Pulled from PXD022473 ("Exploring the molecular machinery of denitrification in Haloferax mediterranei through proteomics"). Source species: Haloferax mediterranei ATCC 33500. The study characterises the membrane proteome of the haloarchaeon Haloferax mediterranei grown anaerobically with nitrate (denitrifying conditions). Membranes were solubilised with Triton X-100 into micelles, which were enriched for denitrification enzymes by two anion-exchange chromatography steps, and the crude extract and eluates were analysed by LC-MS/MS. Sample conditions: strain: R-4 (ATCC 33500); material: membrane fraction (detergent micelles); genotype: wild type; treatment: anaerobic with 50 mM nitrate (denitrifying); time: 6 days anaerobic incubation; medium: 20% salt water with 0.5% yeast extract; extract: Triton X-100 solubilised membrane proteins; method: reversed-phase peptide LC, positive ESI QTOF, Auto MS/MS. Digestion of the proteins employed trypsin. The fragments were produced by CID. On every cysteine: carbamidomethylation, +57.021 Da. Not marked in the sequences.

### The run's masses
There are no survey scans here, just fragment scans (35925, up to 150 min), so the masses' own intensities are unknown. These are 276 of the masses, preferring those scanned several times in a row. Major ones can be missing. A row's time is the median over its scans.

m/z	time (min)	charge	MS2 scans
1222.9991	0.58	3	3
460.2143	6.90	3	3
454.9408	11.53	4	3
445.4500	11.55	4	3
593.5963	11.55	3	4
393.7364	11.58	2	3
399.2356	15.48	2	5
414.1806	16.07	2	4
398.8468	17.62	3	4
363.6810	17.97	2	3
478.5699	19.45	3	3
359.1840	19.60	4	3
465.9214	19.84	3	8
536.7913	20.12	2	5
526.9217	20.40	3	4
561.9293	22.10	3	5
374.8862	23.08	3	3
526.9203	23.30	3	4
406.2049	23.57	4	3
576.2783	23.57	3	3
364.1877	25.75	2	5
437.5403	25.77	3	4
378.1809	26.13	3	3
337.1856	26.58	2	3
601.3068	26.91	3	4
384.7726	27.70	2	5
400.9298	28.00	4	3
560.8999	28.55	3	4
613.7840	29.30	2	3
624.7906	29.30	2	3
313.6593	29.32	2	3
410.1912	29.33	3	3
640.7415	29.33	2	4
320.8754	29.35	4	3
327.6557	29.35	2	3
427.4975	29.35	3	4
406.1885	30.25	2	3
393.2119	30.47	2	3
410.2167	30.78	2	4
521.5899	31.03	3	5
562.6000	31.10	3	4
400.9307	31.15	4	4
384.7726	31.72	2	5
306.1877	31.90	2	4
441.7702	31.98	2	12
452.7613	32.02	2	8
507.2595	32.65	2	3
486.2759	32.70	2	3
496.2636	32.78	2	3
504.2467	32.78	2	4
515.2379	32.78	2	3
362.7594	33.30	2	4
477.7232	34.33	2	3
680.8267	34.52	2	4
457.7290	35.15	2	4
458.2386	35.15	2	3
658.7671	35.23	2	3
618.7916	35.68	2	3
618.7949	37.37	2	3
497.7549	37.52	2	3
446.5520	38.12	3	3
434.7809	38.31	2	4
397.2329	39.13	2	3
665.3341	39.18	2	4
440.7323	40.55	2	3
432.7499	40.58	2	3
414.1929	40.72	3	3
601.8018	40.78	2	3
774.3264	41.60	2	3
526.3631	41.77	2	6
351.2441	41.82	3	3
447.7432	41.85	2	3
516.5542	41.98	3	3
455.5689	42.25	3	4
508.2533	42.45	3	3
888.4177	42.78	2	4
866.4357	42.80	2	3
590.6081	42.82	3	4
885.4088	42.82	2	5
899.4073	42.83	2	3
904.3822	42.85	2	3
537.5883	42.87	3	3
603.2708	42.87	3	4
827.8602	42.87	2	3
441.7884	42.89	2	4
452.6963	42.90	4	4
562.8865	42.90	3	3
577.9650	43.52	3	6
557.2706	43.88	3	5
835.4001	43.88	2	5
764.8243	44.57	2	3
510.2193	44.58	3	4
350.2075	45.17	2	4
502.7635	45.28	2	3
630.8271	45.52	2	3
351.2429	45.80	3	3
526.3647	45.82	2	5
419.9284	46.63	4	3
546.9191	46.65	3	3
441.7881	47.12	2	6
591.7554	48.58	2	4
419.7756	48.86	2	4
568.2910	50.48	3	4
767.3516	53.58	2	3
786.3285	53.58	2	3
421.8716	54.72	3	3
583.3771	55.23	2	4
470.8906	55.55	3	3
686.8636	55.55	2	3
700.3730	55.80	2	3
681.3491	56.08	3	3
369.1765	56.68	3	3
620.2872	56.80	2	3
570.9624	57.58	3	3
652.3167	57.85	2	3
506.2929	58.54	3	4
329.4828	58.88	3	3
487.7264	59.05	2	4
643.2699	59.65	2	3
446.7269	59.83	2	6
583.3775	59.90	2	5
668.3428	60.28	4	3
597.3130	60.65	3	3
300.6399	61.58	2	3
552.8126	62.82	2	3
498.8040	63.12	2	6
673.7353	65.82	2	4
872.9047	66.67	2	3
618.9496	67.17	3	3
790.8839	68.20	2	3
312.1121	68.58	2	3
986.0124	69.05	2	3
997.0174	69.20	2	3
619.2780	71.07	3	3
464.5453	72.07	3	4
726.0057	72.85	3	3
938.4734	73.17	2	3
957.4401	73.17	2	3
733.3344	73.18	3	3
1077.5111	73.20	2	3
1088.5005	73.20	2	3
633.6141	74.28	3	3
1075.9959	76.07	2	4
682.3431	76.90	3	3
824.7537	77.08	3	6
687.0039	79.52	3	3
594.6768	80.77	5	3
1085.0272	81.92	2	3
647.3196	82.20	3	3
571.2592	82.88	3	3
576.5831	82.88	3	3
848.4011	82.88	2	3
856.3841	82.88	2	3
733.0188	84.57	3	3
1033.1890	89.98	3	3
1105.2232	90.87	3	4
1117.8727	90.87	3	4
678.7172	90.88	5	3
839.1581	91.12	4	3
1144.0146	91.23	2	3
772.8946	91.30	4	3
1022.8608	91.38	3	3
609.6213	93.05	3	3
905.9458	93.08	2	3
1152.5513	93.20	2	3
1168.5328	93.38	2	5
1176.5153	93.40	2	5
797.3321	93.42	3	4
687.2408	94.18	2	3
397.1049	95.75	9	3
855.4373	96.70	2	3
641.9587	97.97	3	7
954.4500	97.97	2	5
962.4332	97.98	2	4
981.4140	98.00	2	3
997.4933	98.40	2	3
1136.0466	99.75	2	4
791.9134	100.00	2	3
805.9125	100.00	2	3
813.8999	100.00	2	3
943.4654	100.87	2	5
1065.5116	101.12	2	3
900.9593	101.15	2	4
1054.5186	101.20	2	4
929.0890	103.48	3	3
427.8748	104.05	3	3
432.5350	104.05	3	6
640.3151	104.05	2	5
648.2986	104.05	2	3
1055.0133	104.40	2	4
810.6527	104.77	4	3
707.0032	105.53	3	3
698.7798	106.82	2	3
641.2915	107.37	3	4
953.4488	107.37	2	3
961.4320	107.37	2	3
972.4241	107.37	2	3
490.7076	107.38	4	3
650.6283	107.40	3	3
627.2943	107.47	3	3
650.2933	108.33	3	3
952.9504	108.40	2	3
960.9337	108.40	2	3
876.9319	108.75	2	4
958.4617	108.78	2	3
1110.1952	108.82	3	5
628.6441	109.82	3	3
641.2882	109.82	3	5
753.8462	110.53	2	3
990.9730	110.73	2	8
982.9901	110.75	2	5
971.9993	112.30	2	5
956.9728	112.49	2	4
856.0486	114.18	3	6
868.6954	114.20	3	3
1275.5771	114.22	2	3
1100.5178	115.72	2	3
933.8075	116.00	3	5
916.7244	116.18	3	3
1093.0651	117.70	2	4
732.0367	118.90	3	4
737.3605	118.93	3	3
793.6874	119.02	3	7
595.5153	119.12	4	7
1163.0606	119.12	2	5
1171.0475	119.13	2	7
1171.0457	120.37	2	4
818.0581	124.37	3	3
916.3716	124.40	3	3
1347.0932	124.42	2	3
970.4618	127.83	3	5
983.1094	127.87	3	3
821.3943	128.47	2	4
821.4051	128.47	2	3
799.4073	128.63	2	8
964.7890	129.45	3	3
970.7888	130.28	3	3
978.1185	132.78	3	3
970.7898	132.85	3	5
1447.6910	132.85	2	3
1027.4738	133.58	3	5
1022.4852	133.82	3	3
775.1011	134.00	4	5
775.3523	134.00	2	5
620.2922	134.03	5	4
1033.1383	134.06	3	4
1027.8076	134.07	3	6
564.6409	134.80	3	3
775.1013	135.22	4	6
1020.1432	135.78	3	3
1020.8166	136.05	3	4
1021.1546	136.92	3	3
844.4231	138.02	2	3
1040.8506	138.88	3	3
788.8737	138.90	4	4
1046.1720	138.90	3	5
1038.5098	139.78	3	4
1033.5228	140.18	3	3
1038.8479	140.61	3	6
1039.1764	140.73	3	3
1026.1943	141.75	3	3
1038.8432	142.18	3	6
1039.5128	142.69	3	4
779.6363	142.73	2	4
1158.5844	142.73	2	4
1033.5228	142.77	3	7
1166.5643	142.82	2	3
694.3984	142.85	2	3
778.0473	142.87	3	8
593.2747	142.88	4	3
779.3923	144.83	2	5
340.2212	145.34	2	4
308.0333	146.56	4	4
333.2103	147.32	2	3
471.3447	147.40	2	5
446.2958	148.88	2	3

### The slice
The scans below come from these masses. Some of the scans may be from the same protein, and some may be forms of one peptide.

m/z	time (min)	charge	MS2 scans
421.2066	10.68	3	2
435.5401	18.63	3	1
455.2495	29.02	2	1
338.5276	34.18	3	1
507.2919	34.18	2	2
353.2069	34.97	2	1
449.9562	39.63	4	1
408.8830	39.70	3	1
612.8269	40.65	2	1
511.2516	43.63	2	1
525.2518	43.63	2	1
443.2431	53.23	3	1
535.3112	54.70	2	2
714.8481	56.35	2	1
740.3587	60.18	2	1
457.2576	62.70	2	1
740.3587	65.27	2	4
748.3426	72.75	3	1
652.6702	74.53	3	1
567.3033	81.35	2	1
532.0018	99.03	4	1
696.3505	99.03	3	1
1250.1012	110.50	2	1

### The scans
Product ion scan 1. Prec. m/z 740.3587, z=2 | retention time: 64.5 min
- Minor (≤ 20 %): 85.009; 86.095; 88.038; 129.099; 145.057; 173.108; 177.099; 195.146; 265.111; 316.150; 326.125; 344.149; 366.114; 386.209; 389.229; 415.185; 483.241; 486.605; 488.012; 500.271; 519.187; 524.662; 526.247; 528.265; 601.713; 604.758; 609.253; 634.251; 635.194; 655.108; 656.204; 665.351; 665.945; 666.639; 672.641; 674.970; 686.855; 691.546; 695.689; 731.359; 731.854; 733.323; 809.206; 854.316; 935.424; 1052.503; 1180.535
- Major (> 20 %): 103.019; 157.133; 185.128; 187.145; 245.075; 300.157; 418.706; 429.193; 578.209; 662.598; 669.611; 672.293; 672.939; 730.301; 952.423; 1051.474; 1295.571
Proposed sequence: ALDEVN[+0.9840]DGFEELK
Chance of being right: 0.50
Runners-up: another sequence or form, 0.50
From: Large ribosomal subunit protein uL10 (rplJ, I3R884), if the peptide is right
Fragment matches:
86.095  immonium L/I
88.038  immonium D
157.133  a2
185.128  b2
300.157  b3
429.193  b4
500.271  y4-H2O
526.247  y9++
528.265  b5
665.351  y5
952.423  y8
1051.474  y9
1180.535  y10
1295.571  y11

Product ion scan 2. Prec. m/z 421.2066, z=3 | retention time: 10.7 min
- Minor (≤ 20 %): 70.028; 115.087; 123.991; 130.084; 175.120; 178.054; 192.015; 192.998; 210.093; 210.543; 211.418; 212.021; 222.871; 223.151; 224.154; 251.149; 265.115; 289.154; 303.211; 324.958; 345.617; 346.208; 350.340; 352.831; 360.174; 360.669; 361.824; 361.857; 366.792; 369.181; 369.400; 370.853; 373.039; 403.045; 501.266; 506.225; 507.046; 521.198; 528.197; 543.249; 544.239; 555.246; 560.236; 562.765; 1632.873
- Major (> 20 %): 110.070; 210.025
Proposed sequence: HLYETGDRDR
Chance of being right: 0.90
From: Malate dehydrogenase (mdhA, I3R8Y0)
Fragment matches:
110.070  immonium H
175.120  y1
223.151  a2
251.149  b2
360.174  y6++
506.225  y8++
543.249  b4
544.239  b9++
562.765  y9++

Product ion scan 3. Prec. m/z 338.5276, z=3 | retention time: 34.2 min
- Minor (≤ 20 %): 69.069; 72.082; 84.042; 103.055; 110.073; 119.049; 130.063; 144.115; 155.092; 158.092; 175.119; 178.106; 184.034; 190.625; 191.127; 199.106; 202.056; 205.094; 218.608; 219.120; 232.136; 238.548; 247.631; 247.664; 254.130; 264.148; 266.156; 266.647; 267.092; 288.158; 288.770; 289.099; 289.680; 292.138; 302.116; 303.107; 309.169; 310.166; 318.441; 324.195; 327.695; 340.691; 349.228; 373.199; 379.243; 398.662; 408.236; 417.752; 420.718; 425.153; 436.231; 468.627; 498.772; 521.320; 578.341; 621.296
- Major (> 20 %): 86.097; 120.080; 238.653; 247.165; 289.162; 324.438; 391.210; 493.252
Proposed sequence: HK[+43.0058]VIGFGGR
Chance of being right: 0.60
Runners-up: [+43.0058]-HKVIGFGGR, 0.30
Positional isomers that this scan does not fully resolve.
From: Malate dehydrogenase (mdhA, I3R8Y0)
Fragment matches (top candidate):
72.082  immonium V
86.097  immonium L/I
110.073  immonium H
120.080  immonium F
158.092  y1-NH3
175.119  y1
289.162  y3
292.138  b2-NH3
309.169  b2
391.210  b3-NH3
408.236  b3
436.231  y4
493.252  y5
521.320  b4
578.341  b5

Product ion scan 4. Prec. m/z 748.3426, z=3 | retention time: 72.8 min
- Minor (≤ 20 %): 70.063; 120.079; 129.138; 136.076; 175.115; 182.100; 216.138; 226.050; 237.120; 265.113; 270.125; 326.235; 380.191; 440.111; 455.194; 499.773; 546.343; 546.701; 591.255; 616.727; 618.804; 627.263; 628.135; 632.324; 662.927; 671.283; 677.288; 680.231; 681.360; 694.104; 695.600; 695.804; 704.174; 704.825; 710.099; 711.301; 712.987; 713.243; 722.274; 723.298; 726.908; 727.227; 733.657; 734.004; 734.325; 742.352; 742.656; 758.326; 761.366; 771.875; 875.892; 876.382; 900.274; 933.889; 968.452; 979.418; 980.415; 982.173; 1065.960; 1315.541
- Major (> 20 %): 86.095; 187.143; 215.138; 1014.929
Proposed sequence: ITYDGFEHTSLGSLDGMEDR
Chance of being right: 0.90
From: Aminotransferase (avtA, I3R379)
Fragment matches:
86.095  immonium L/I
120.079  immonium F
136.076  immonium Y
187.143  a2
215.138  b2
704.825  b13++
722.274  y6
742.656  precursor-NH3+++
761.366  b14++
875.892  y16++
979.418  y9
1014.929  y18++

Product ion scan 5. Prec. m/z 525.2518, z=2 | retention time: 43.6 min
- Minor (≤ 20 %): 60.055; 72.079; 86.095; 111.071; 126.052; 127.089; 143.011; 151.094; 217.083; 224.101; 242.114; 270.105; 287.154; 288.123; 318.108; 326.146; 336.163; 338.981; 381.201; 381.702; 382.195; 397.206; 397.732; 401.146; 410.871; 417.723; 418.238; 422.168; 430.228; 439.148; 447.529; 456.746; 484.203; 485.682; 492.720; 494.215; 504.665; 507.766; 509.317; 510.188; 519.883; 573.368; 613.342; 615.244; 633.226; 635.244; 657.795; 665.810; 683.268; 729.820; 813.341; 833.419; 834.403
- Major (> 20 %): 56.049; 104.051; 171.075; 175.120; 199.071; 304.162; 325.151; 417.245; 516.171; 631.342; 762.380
Proposed sequence: ESAMDVIER
Chance of being right: 0.99
From: Malate dehydrogenase (mdhA, I3R8Y0)
Fragment matches:
72.079  immonium V
86.095  immonium L/I
104.051  immonium M
175.120  y1
199.071  b2-H2O
217.083  b2
270.105  b3-H2O
288.123  b3
304.162  y2
381.702  y6++
401.146  b4-H2O
417.245  y3
516.171  b5-H2O
613.342  y5-H2O
615.244  b6-H2O
631.342  y5
762.380  y6
833.419  y7

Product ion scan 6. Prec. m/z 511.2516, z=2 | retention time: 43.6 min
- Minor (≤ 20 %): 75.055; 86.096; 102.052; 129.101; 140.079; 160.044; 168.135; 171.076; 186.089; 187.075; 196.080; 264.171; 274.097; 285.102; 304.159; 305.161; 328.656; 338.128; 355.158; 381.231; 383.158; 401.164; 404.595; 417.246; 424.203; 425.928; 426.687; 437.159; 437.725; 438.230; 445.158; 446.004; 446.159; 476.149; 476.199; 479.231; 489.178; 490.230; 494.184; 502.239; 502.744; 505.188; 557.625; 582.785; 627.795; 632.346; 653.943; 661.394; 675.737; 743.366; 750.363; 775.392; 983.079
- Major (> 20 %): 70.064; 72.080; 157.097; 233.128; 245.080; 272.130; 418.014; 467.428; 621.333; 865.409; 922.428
Proposed sequence: VGDEGFLRE
Chance of being right: 0.99
From: 2-oxo acid dehydrogenase (pdhA1, I3R8Q6)
Fragment matches:
72.080  immonium V
86.096  immonium L/I
129.101  a2
157.097  b2
304.159  y2
383.158  b4-H2O
401.164  b4
417.246  y3
424.203  y7-H2O++
437.725  b8++
502.239  precursor-H2O++
502.744  precursor-NH3++
621.333  y5
750.363  y6
865.409  y7
922.428  y8

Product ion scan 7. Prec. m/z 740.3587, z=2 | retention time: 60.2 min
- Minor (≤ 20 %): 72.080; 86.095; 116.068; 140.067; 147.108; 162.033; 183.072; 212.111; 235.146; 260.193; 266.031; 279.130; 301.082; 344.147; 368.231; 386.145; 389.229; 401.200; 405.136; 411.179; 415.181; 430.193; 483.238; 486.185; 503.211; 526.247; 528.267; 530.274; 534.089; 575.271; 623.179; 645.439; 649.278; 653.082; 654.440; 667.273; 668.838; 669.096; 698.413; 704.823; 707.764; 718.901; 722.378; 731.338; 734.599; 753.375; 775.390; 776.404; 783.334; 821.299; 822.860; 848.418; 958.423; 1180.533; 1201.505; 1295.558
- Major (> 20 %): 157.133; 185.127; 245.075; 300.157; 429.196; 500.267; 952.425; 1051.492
Proposed sequence: ALDEVN[+0.9840]DGFEELK
Chance of being right: 0.90
From: Large ribosomal subunit protein uL10 (rplJ, I3R884)
Fragment matches:
72.080  immonium V
86.095  immonium L/I
157.133  a2
185.127  b2
245.075  int. DE
260.193  y2
300.157  b3
344.147  int. DEV
401.200  a4
429.196  b4
500.267  y4-H2O
526.247  y9++
528.267  b5
704.823  y12++
722.378  y6
731.338  precursor-H2O++
952.425  y8
1051.492  y9
1180.533  y10
1295.558  y11

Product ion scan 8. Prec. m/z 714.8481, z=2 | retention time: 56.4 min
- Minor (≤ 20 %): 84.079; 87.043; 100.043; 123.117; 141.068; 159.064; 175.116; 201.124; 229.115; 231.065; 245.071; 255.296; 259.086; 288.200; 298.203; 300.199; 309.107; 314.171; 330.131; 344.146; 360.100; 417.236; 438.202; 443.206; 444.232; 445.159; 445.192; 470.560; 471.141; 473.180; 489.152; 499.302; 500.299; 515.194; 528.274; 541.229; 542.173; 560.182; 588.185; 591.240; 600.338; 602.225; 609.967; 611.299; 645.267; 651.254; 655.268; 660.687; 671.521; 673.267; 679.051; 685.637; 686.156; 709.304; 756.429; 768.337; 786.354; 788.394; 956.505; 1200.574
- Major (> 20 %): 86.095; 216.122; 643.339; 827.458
Proposed sequence: IDDEEALPEELR
Chance of being right: 0.99
From: Large ribosomal subunit protein uL10 (rplJ, I3R884)
Fragment matches:
86.095  immonium L/I
175.116  y1
201.124  a2
229.115  b2
288.200  y2
314.171  int. EAL
330.131  int. EEA
344.146  b3
360.100  int. DDE
445.192  a4
473.180  b4
528.274  y4-H2O
602.225  b5
643.339  y5
645.267  a6
655.268  b6-H2O
673.267  b6
756.429  y6
768.337  b7-H2O
786.354  b7
827.458  y7
956.505  y8
1200.574  y10

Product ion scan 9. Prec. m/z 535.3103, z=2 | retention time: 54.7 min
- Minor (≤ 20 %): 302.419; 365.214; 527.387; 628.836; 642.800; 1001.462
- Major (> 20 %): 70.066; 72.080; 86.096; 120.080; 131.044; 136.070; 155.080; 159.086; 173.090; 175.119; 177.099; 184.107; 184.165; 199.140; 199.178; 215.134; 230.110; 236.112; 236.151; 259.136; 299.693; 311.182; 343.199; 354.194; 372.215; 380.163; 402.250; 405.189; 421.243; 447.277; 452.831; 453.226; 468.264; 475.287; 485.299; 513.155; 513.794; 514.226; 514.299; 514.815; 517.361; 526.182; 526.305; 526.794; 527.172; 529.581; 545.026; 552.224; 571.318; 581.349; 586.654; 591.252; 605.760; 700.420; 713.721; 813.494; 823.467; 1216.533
Proposed sequence: [+43.0058]-SVLELPGRR
Chance of being right: 0.80
Runners-up: another sequence or form, 0.20
From: Uncharacterized protein (C439_06385, M0IZP8), if the peptide is right
Fragment matches:
70.066  immonium P
72.080  immonium V
86.096  immonium L/I
131.044  b1
175.119  y1
230.110  b2
299.693  y5++
311.182  int. PGR
343.199  b3
468.264  y4-NH3
485.299  y4
526.305  precursor-H2O++
526.794  precursor-NH3++
581.349  y5-NH3
823.467  y7-NH3

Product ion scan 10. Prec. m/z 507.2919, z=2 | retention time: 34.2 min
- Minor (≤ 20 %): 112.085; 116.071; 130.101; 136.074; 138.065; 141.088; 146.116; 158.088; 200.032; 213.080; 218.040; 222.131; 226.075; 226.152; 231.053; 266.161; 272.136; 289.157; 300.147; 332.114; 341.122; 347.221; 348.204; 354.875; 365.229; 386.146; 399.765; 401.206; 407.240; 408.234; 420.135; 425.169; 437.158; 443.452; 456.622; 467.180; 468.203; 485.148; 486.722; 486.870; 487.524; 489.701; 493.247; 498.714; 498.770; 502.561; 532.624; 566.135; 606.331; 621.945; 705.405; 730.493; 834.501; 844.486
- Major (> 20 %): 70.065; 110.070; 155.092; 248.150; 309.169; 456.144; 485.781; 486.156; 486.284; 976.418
Proposed sequence: HK[+43.0058]VIGFGGR
Chance of being right: 0.30
Runners-up: another sequence or form, 0.70
From: Malate dehydrogenase (mdhA, I3R8Y0), if the peptide is right
Fragment matches:
110.070  immonium H
112.085  immonium R-NH3
158.088  y1-NH3
272.136  y3-NH3
289.157  y3
309.169  b2
408.234  b3
493.247  y5
498.770  precursor-NH3++
606.331  y6
705.405  y7

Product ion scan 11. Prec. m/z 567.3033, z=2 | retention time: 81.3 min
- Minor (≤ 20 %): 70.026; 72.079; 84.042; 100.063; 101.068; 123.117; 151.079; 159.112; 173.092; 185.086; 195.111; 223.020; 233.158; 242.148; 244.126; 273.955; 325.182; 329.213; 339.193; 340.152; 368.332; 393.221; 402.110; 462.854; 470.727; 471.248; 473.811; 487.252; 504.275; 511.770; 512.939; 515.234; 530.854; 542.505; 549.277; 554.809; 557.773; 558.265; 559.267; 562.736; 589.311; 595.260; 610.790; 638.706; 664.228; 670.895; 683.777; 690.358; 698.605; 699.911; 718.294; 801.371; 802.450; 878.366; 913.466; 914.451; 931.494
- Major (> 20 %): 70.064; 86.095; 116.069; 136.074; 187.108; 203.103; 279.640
Proposed sequence: SVGLFANIESP
Chance of being right: 0.90
From: Large ribosomal subunit protein uL10 (rplJ, I3R884)
Fragment matches:
70.064  immonium P
72.079  immonium V
86.095  immonium L/I
116.069  y1
159.112  a2
187.108  b2
203.103  y2
244.126  b3
504.275  b5
559.267  y5
802.450  b8
913.466  b9-H2O
914.451  b9-NH3
931.494  b9

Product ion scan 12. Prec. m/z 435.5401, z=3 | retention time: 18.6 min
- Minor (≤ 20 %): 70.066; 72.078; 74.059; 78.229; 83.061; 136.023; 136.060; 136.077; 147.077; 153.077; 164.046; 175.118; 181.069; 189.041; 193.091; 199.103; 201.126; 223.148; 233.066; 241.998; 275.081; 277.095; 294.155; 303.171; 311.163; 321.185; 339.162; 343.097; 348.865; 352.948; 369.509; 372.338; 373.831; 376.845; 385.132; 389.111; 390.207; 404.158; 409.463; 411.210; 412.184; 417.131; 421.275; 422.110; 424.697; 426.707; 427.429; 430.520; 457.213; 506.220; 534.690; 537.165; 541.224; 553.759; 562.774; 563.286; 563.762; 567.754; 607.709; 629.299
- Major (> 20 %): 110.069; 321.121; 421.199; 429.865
Proposed sequence: no peptide assigned

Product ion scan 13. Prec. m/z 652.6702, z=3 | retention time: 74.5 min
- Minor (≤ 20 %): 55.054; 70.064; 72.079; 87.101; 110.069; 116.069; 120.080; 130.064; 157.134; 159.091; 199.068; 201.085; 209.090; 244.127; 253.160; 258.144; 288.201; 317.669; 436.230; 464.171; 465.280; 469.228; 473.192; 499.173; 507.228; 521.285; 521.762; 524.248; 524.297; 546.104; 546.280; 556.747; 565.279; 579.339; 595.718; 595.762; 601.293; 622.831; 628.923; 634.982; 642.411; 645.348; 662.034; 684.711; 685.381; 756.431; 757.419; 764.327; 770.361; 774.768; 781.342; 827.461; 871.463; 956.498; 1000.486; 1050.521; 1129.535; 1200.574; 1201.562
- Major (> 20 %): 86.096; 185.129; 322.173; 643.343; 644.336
Proposed sequence: ALATK[+43.0058]IDDEEALPEELR
Chance of being right: 0.40
Runners-up: [+43.0058]-ALATKIDDEEALPEELR, 0.05; another sequence or form, 0.55
Positional isomers that this scan does not fully resolve.
From: Large ribosomal subunit protein uL10 (rplJ, I3R884), if the peptide is right
Fragment matches (top candidate):
70.064  immonium P
86.096  immonium L/I
87.101  immonium L/I isotope
157.134  a2
185.129  b2
288.201  y2
322.173  y5++
436.230  b8++
469.228  int. LPEE
546.280  y4
565.279  b10++
643.343  y5
756.431  b7
827.461  y7
871.463  b8
956.498  y8
1000.486  b9
1129.535  b10
1200.574  b11

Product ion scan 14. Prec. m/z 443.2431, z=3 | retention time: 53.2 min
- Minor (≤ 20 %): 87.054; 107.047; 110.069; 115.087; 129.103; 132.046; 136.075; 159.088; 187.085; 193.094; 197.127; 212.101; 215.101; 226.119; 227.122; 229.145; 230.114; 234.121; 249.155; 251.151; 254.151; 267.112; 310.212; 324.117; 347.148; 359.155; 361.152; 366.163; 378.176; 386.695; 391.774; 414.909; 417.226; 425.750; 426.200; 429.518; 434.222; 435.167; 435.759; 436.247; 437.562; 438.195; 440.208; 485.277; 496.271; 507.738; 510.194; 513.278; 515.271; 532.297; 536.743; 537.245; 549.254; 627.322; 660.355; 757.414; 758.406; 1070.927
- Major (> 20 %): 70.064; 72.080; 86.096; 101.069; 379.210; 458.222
Proposed sequence: QTEVIPQWK[+43.0058]R
Chance of being right: 0.85
Runners-up: another sequence or form, 0.15
From: Large ribosomal subunit protein uL10 (rplJ, I3R884)
Fragment matches:
70.064  immonium P
72.080  immonium V
86.096  immonium L/I
101.069  a1
212.101  b2-H2O
226.119  int. PQ
230.114  b2
310.212  int. VIP
359.155  b3
379.210  y5++
435.759  y6++
437.562  precursor-NH3+++
440.208  b4-H2O
458.222  b4
485.277  y7++
515.271  y3-NH3
532.297  y3
660.355  y4
757.414  y5

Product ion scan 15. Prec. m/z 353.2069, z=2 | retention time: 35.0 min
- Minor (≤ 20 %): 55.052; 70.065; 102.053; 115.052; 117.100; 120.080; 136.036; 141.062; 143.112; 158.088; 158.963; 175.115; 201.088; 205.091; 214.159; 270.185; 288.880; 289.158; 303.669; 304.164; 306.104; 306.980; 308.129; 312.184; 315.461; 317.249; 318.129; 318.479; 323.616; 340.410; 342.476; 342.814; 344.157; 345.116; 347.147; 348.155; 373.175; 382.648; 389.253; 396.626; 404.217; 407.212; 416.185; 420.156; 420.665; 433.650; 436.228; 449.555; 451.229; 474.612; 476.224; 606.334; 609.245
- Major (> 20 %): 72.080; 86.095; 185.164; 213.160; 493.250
Proposed sequence: VIGFGGR
Chance of being right: 0.90
From: Malate dehydrogenase (mdhA, I3R8Y0)
Fragment matches:
72.080  immonium V
86.095  immonium L/I
120.080  immonium F
185.164  a2
213.160  b2
270.185  b3
289.158  y3
303.669  y6++
436.228  y4
476.224  y5-NH3
493.250  y5
606.334  y6

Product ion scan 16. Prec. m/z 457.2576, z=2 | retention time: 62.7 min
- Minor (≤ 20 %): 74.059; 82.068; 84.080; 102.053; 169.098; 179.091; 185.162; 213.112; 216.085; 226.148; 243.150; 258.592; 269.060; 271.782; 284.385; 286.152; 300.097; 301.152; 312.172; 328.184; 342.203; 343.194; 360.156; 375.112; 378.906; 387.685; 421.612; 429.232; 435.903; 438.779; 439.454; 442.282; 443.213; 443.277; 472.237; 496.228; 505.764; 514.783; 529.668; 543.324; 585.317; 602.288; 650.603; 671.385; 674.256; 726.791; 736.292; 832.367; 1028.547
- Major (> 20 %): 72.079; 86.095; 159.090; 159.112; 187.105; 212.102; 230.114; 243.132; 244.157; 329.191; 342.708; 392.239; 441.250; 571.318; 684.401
Proposed sequence: [+43.0058]-SVLELPGR
Chance of being right: 0.90
From: Uncharacterized protein (C439_06385, M0IZP8)
Fragment matches:
72.079  immonium V
86.095  immonium L/I
102.053  immonium E
212.102  b2-H2O
230.114  b2
243.132  int. LE
312.172  y3-NH3
329.191  y3
342.203  int. VLE
342.708  y6++
343.194  b3
392.239  y7++
442.282  y4
472.237  b4
571.318  y5
585.317  b5
684.401  y6

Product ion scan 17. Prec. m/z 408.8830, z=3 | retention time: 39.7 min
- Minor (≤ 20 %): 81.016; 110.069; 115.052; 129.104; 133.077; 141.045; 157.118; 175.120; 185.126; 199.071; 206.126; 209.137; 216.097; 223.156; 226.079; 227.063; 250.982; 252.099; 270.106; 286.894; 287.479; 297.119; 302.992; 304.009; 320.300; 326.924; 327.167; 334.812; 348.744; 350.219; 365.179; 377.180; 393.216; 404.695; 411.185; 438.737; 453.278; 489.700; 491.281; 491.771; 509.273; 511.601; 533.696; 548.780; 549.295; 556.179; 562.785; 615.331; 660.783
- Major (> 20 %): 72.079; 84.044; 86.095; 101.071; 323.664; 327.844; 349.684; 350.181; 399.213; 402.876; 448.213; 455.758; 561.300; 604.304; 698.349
Proposed sequence: QDALVHLASDR
Chance of being right: 0.99
From: Tat pathway signal protein (HFX_1249, I3R402)
Fragment matches:
72.079  immonium V
84.044  immonium Q-NH3
86.095  immonium L/I
101.071  a1
110.069  immonium H
175.120  y1
216.097  a2
226.079  b2-H2O
227.063  b2-NH3
297.119  b3-H2O
323.664  b6-H2O++
349.684  y6++
350.219  int. LVH
377.180  y3
399.213  y7++
402.876  precursor-H2O+++
411.185  b4-NH3
448.213  y4
455.758  y8++
491.281  y9++
509.273  b5-H2O
561.300  y5
698.349  y6

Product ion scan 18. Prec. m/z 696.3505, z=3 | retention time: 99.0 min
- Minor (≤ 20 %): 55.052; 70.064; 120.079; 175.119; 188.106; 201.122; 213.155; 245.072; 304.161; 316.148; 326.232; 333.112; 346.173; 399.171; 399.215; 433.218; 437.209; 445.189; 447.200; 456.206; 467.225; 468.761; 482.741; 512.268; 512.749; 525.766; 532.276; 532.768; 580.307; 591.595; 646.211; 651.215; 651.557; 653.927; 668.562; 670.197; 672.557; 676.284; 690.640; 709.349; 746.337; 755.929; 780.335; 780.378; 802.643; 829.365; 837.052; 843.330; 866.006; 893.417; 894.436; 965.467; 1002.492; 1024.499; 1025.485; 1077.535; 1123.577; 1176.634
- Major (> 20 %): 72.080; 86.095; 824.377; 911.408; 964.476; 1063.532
Proposed sequence: DLAVEHDIAVISDEIYER
Chance of being right: 0.99
From: Aminotransferase (avtA, I3R379)
Fragment matches:
72.080  immonium V
86.095  immonium L/I
175.119  y1
201.122  a2
304.161  y2
316.148  int. ISD
346.173  y5-H2O++
445.189  int. ISDE
447.200  y7-H2O++
456.206  y7++
467.225  y3
482.741  b9++
512.749  y8++
532.276  b10++
580.307  y4
709.349  y5
780.378  y13++
824.377  y6
893.417  y7-H2O
894.436  y15++
911.408  y7
964.476  b9
1024.499  y8
1063.532  b10
1123.577  y9
1176.634  b11

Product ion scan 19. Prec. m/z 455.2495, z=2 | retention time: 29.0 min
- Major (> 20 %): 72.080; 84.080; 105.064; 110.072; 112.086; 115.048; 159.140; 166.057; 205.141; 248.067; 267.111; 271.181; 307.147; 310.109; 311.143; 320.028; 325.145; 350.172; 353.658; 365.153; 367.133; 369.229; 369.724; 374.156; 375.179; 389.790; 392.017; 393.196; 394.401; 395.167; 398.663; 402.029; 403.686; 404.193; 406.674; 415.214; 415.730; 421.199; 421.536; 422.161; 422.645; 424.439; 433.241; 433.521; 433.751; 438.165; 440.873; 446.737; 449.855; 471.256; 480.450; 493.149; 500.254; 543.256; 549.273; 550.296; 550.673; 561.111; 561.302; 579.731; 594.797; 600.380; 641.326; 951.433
Proposed sequence: no confident match

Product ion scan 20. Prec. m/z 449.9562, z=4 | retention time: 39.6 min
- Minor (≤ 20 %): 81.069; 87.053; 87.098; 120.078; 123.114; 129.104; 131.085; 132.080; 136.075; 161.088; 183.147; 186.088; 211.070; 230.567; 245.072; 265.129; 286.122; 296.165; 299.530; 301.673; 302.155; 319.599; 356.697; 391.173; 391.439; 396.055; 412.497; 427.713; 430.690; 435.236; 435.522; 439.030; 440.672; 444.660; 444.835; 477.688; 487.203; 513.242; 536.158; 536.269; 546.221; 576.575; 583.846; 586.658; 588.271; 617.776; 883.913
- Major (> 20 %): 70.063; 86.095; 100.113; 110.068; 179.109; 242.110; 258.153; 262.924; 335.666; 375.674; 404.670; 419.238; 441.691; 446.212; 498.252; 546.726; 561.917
Proposed sequence: LKDWYDEEDQYHR
Chance of being right: 0.85
Runners-up: another sequence or form, 0.15
From: Tat pathway signal protein (HFX_1249, I3R402)
Fragment matches:
86.095  immonium L/I
87.098  immonium L/I isotope
136.075  immonium Y
179.109  b3++
302.155  y4++
546.221  y8++
561.917  y12+++

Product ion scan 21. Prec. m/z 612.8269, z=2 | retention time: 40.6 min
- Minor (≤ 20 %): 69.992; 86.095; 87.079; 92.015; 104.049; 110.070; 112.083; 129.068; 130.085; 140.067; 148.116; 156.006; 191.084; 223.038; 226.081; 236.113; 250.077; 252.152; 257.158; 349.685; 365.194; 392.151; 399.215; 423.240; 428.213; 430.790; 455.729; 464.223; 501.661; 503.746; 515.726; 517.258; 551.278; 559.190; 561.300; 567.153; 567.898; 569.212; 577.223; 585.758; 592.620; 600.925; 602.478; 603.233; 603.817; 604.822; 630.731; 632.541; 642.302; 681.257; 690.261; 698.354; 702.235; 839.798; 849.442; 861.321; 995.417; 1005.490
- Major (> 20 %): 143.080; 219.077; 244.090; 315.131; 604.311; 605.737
Same neutral mass as scan 17, at another charge. The peaks in common include that scan's y5, y6, y6++ and y7++.
Proposed sequence: QDALVHLASDR
Chance of being right: 0.90
From: Tat pathway signal protein (HFX_1249, I3R402)
Fragment matches:
86.095  immonium L/I
110.070  immonium H
226.081  b2-H2O
244.090  b2
315.131  b3
349.685  y6++
399.215  y7++
428.213  b4
517.258  b10-NH3++
561.300  y5
603.817  precursor-H2O++
604.311  precursor-NH3++
698.354  y6

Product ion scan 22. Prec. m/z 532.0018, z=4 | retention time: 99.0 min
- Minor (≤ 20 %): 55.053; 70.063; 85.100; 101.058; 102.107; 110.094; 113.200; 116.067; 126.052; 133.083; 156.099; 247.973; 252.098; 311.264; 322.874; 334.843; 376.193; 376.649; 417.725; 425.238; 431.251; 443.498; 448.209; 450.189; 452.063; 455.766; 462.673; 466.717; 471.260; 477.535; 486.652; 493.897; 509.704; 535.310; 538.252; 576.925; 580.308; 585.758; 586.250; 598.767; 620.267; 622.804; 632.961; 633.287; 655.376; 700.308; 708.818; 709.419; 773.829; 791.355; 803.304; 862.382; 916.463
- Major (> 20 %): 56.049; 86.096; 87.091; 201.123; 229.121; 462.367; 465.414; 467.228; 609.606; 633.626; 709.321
Proposed sequence: none found

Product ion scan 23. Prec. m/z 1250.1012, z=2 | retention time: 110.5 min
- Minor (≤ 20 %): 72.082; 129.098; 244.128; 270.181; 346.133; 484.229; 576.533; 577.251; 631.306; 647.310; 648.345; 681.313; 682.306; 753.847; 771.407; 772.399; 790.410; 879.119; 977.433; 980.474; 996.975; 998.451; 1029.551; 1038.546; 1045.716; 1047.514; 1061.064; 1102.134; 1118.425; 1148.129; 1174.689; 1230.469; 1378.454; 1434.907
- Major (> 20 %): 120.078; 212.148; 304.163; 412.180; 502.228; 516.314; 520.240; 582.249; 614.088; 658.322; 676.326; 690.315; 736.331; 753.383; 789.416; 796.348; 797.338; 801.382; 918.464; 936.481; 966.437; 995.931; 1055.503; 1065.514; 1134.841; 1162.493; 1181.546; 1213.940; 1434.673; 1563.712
Proposed sequence: GVFSEGVLFEPDELAIDVDEYR
Chance of being right: 0.99
From: Large ribosomal subunit protein uL10 (rplJ, I3R884)
Fragment matches:
72.082  immonium V
120.078  immonium F
270.181  int. GVL
304.163  b3
502.228  b5-H2O
520.240  b5
577.251  b6
582.249  y4
658.322  b7-H2O
676.326  b7
681.313  y5
771.407  b8-H2O
789.416  b8
796.348  y6
918.464  b9-H2O
936.481  b9
980.474  y8
1047.514  b10-H2O
1065.514  b10
1434.673  y12
1563.712  y13

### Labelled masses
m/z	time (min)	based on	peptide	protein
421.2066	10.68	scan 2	HLYETGDRDR	mdhA
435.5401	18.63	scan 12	unassigned	-
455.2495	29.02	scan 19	unassigned	-
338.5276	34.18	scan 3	HK[+43.0058]VIGFGGR (site uncertain)	mdhA
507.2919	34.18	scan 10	HK[+43.0058]VIGFGGR (only a guess)	mdhA, if the peptide is right
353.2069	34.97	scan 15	VIGFGGR	mdhA
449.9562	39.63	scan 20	LKDWYDEEDQYHR	Tat pathway signal protein (I3R402)
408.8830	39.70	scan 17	QDALVHLASDR	Tat pathway signal protein (I3R402)
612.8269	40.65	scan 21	QDALVHLASDR	Tat pathway signal protein (I3R402)
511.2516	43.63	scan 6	VGDEGFLRE	pdhA1
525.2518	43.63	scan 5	ESAMDVIER	mdhA
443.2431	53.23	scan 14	QTEVIPQWK[+43.0058]R	rplJ
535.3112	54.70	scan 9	[+43.0058]-SVLELPGRR (uncertain)	Uncharacterized protein (M0IZP8), if the peptide is right
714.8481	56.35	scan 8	IDDEEALPEELR	rplJ
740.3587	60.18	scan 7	ALDEVN[+0.9840]DGFEELK	rplJ
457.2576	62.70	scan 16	[+43.0058]-SVLELPGR	Uncharacterized protein (M0IZP8)
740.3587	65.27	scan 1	ALDEVN[+0.9840]DGFEELK (only a guess)	rplJ, if the peptide is right
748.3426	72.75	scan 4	ITYDGFEHTSLGSLDGMEDR	avtA
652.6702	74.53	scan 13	ALATK[+43.0058]IDDEEALPEELR (only a guess)	rplJ, if the peptide is right
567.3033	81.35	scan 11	SVGLFANIESP	rplJ
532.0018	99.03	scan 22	unassigned	-
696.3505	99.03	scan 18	DLAVEHDIAVISDEIYER	avtA
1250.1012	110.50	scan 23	GVFSEGVLFEPDELAIDVDEYR	rplJ

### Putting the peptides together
- Scans 2, 3, 5 and 15: 4 peptides of Malate dehydrogenase (mdhA, I3R8Y0). These scans cover residues 129-147 and 210-218 of its 304 residues. Scan 10 may belong here too.
- Scans 4 and 18: 2 peptides of Aminotransferase (avtA, I3R379). These scans cover residues 192-229 of its 384 residues.
- Scans 7, 8, 11, 14 and 23: 5 peptides of Large ribosomal subunit protein uL10 (rplJ, I3R884). These scans cover residues 8-17, 70-82, 195-216, 254-264 and 285-296 of its 344 residues. Scans 1 and 13 may belong here too.
- Scans 17, 20 and 21: 2 peptides of Tat pathway signal protein (HFX_1249, I3R402). These scans cover residues 151-161 and 269-281 of its 432 residues.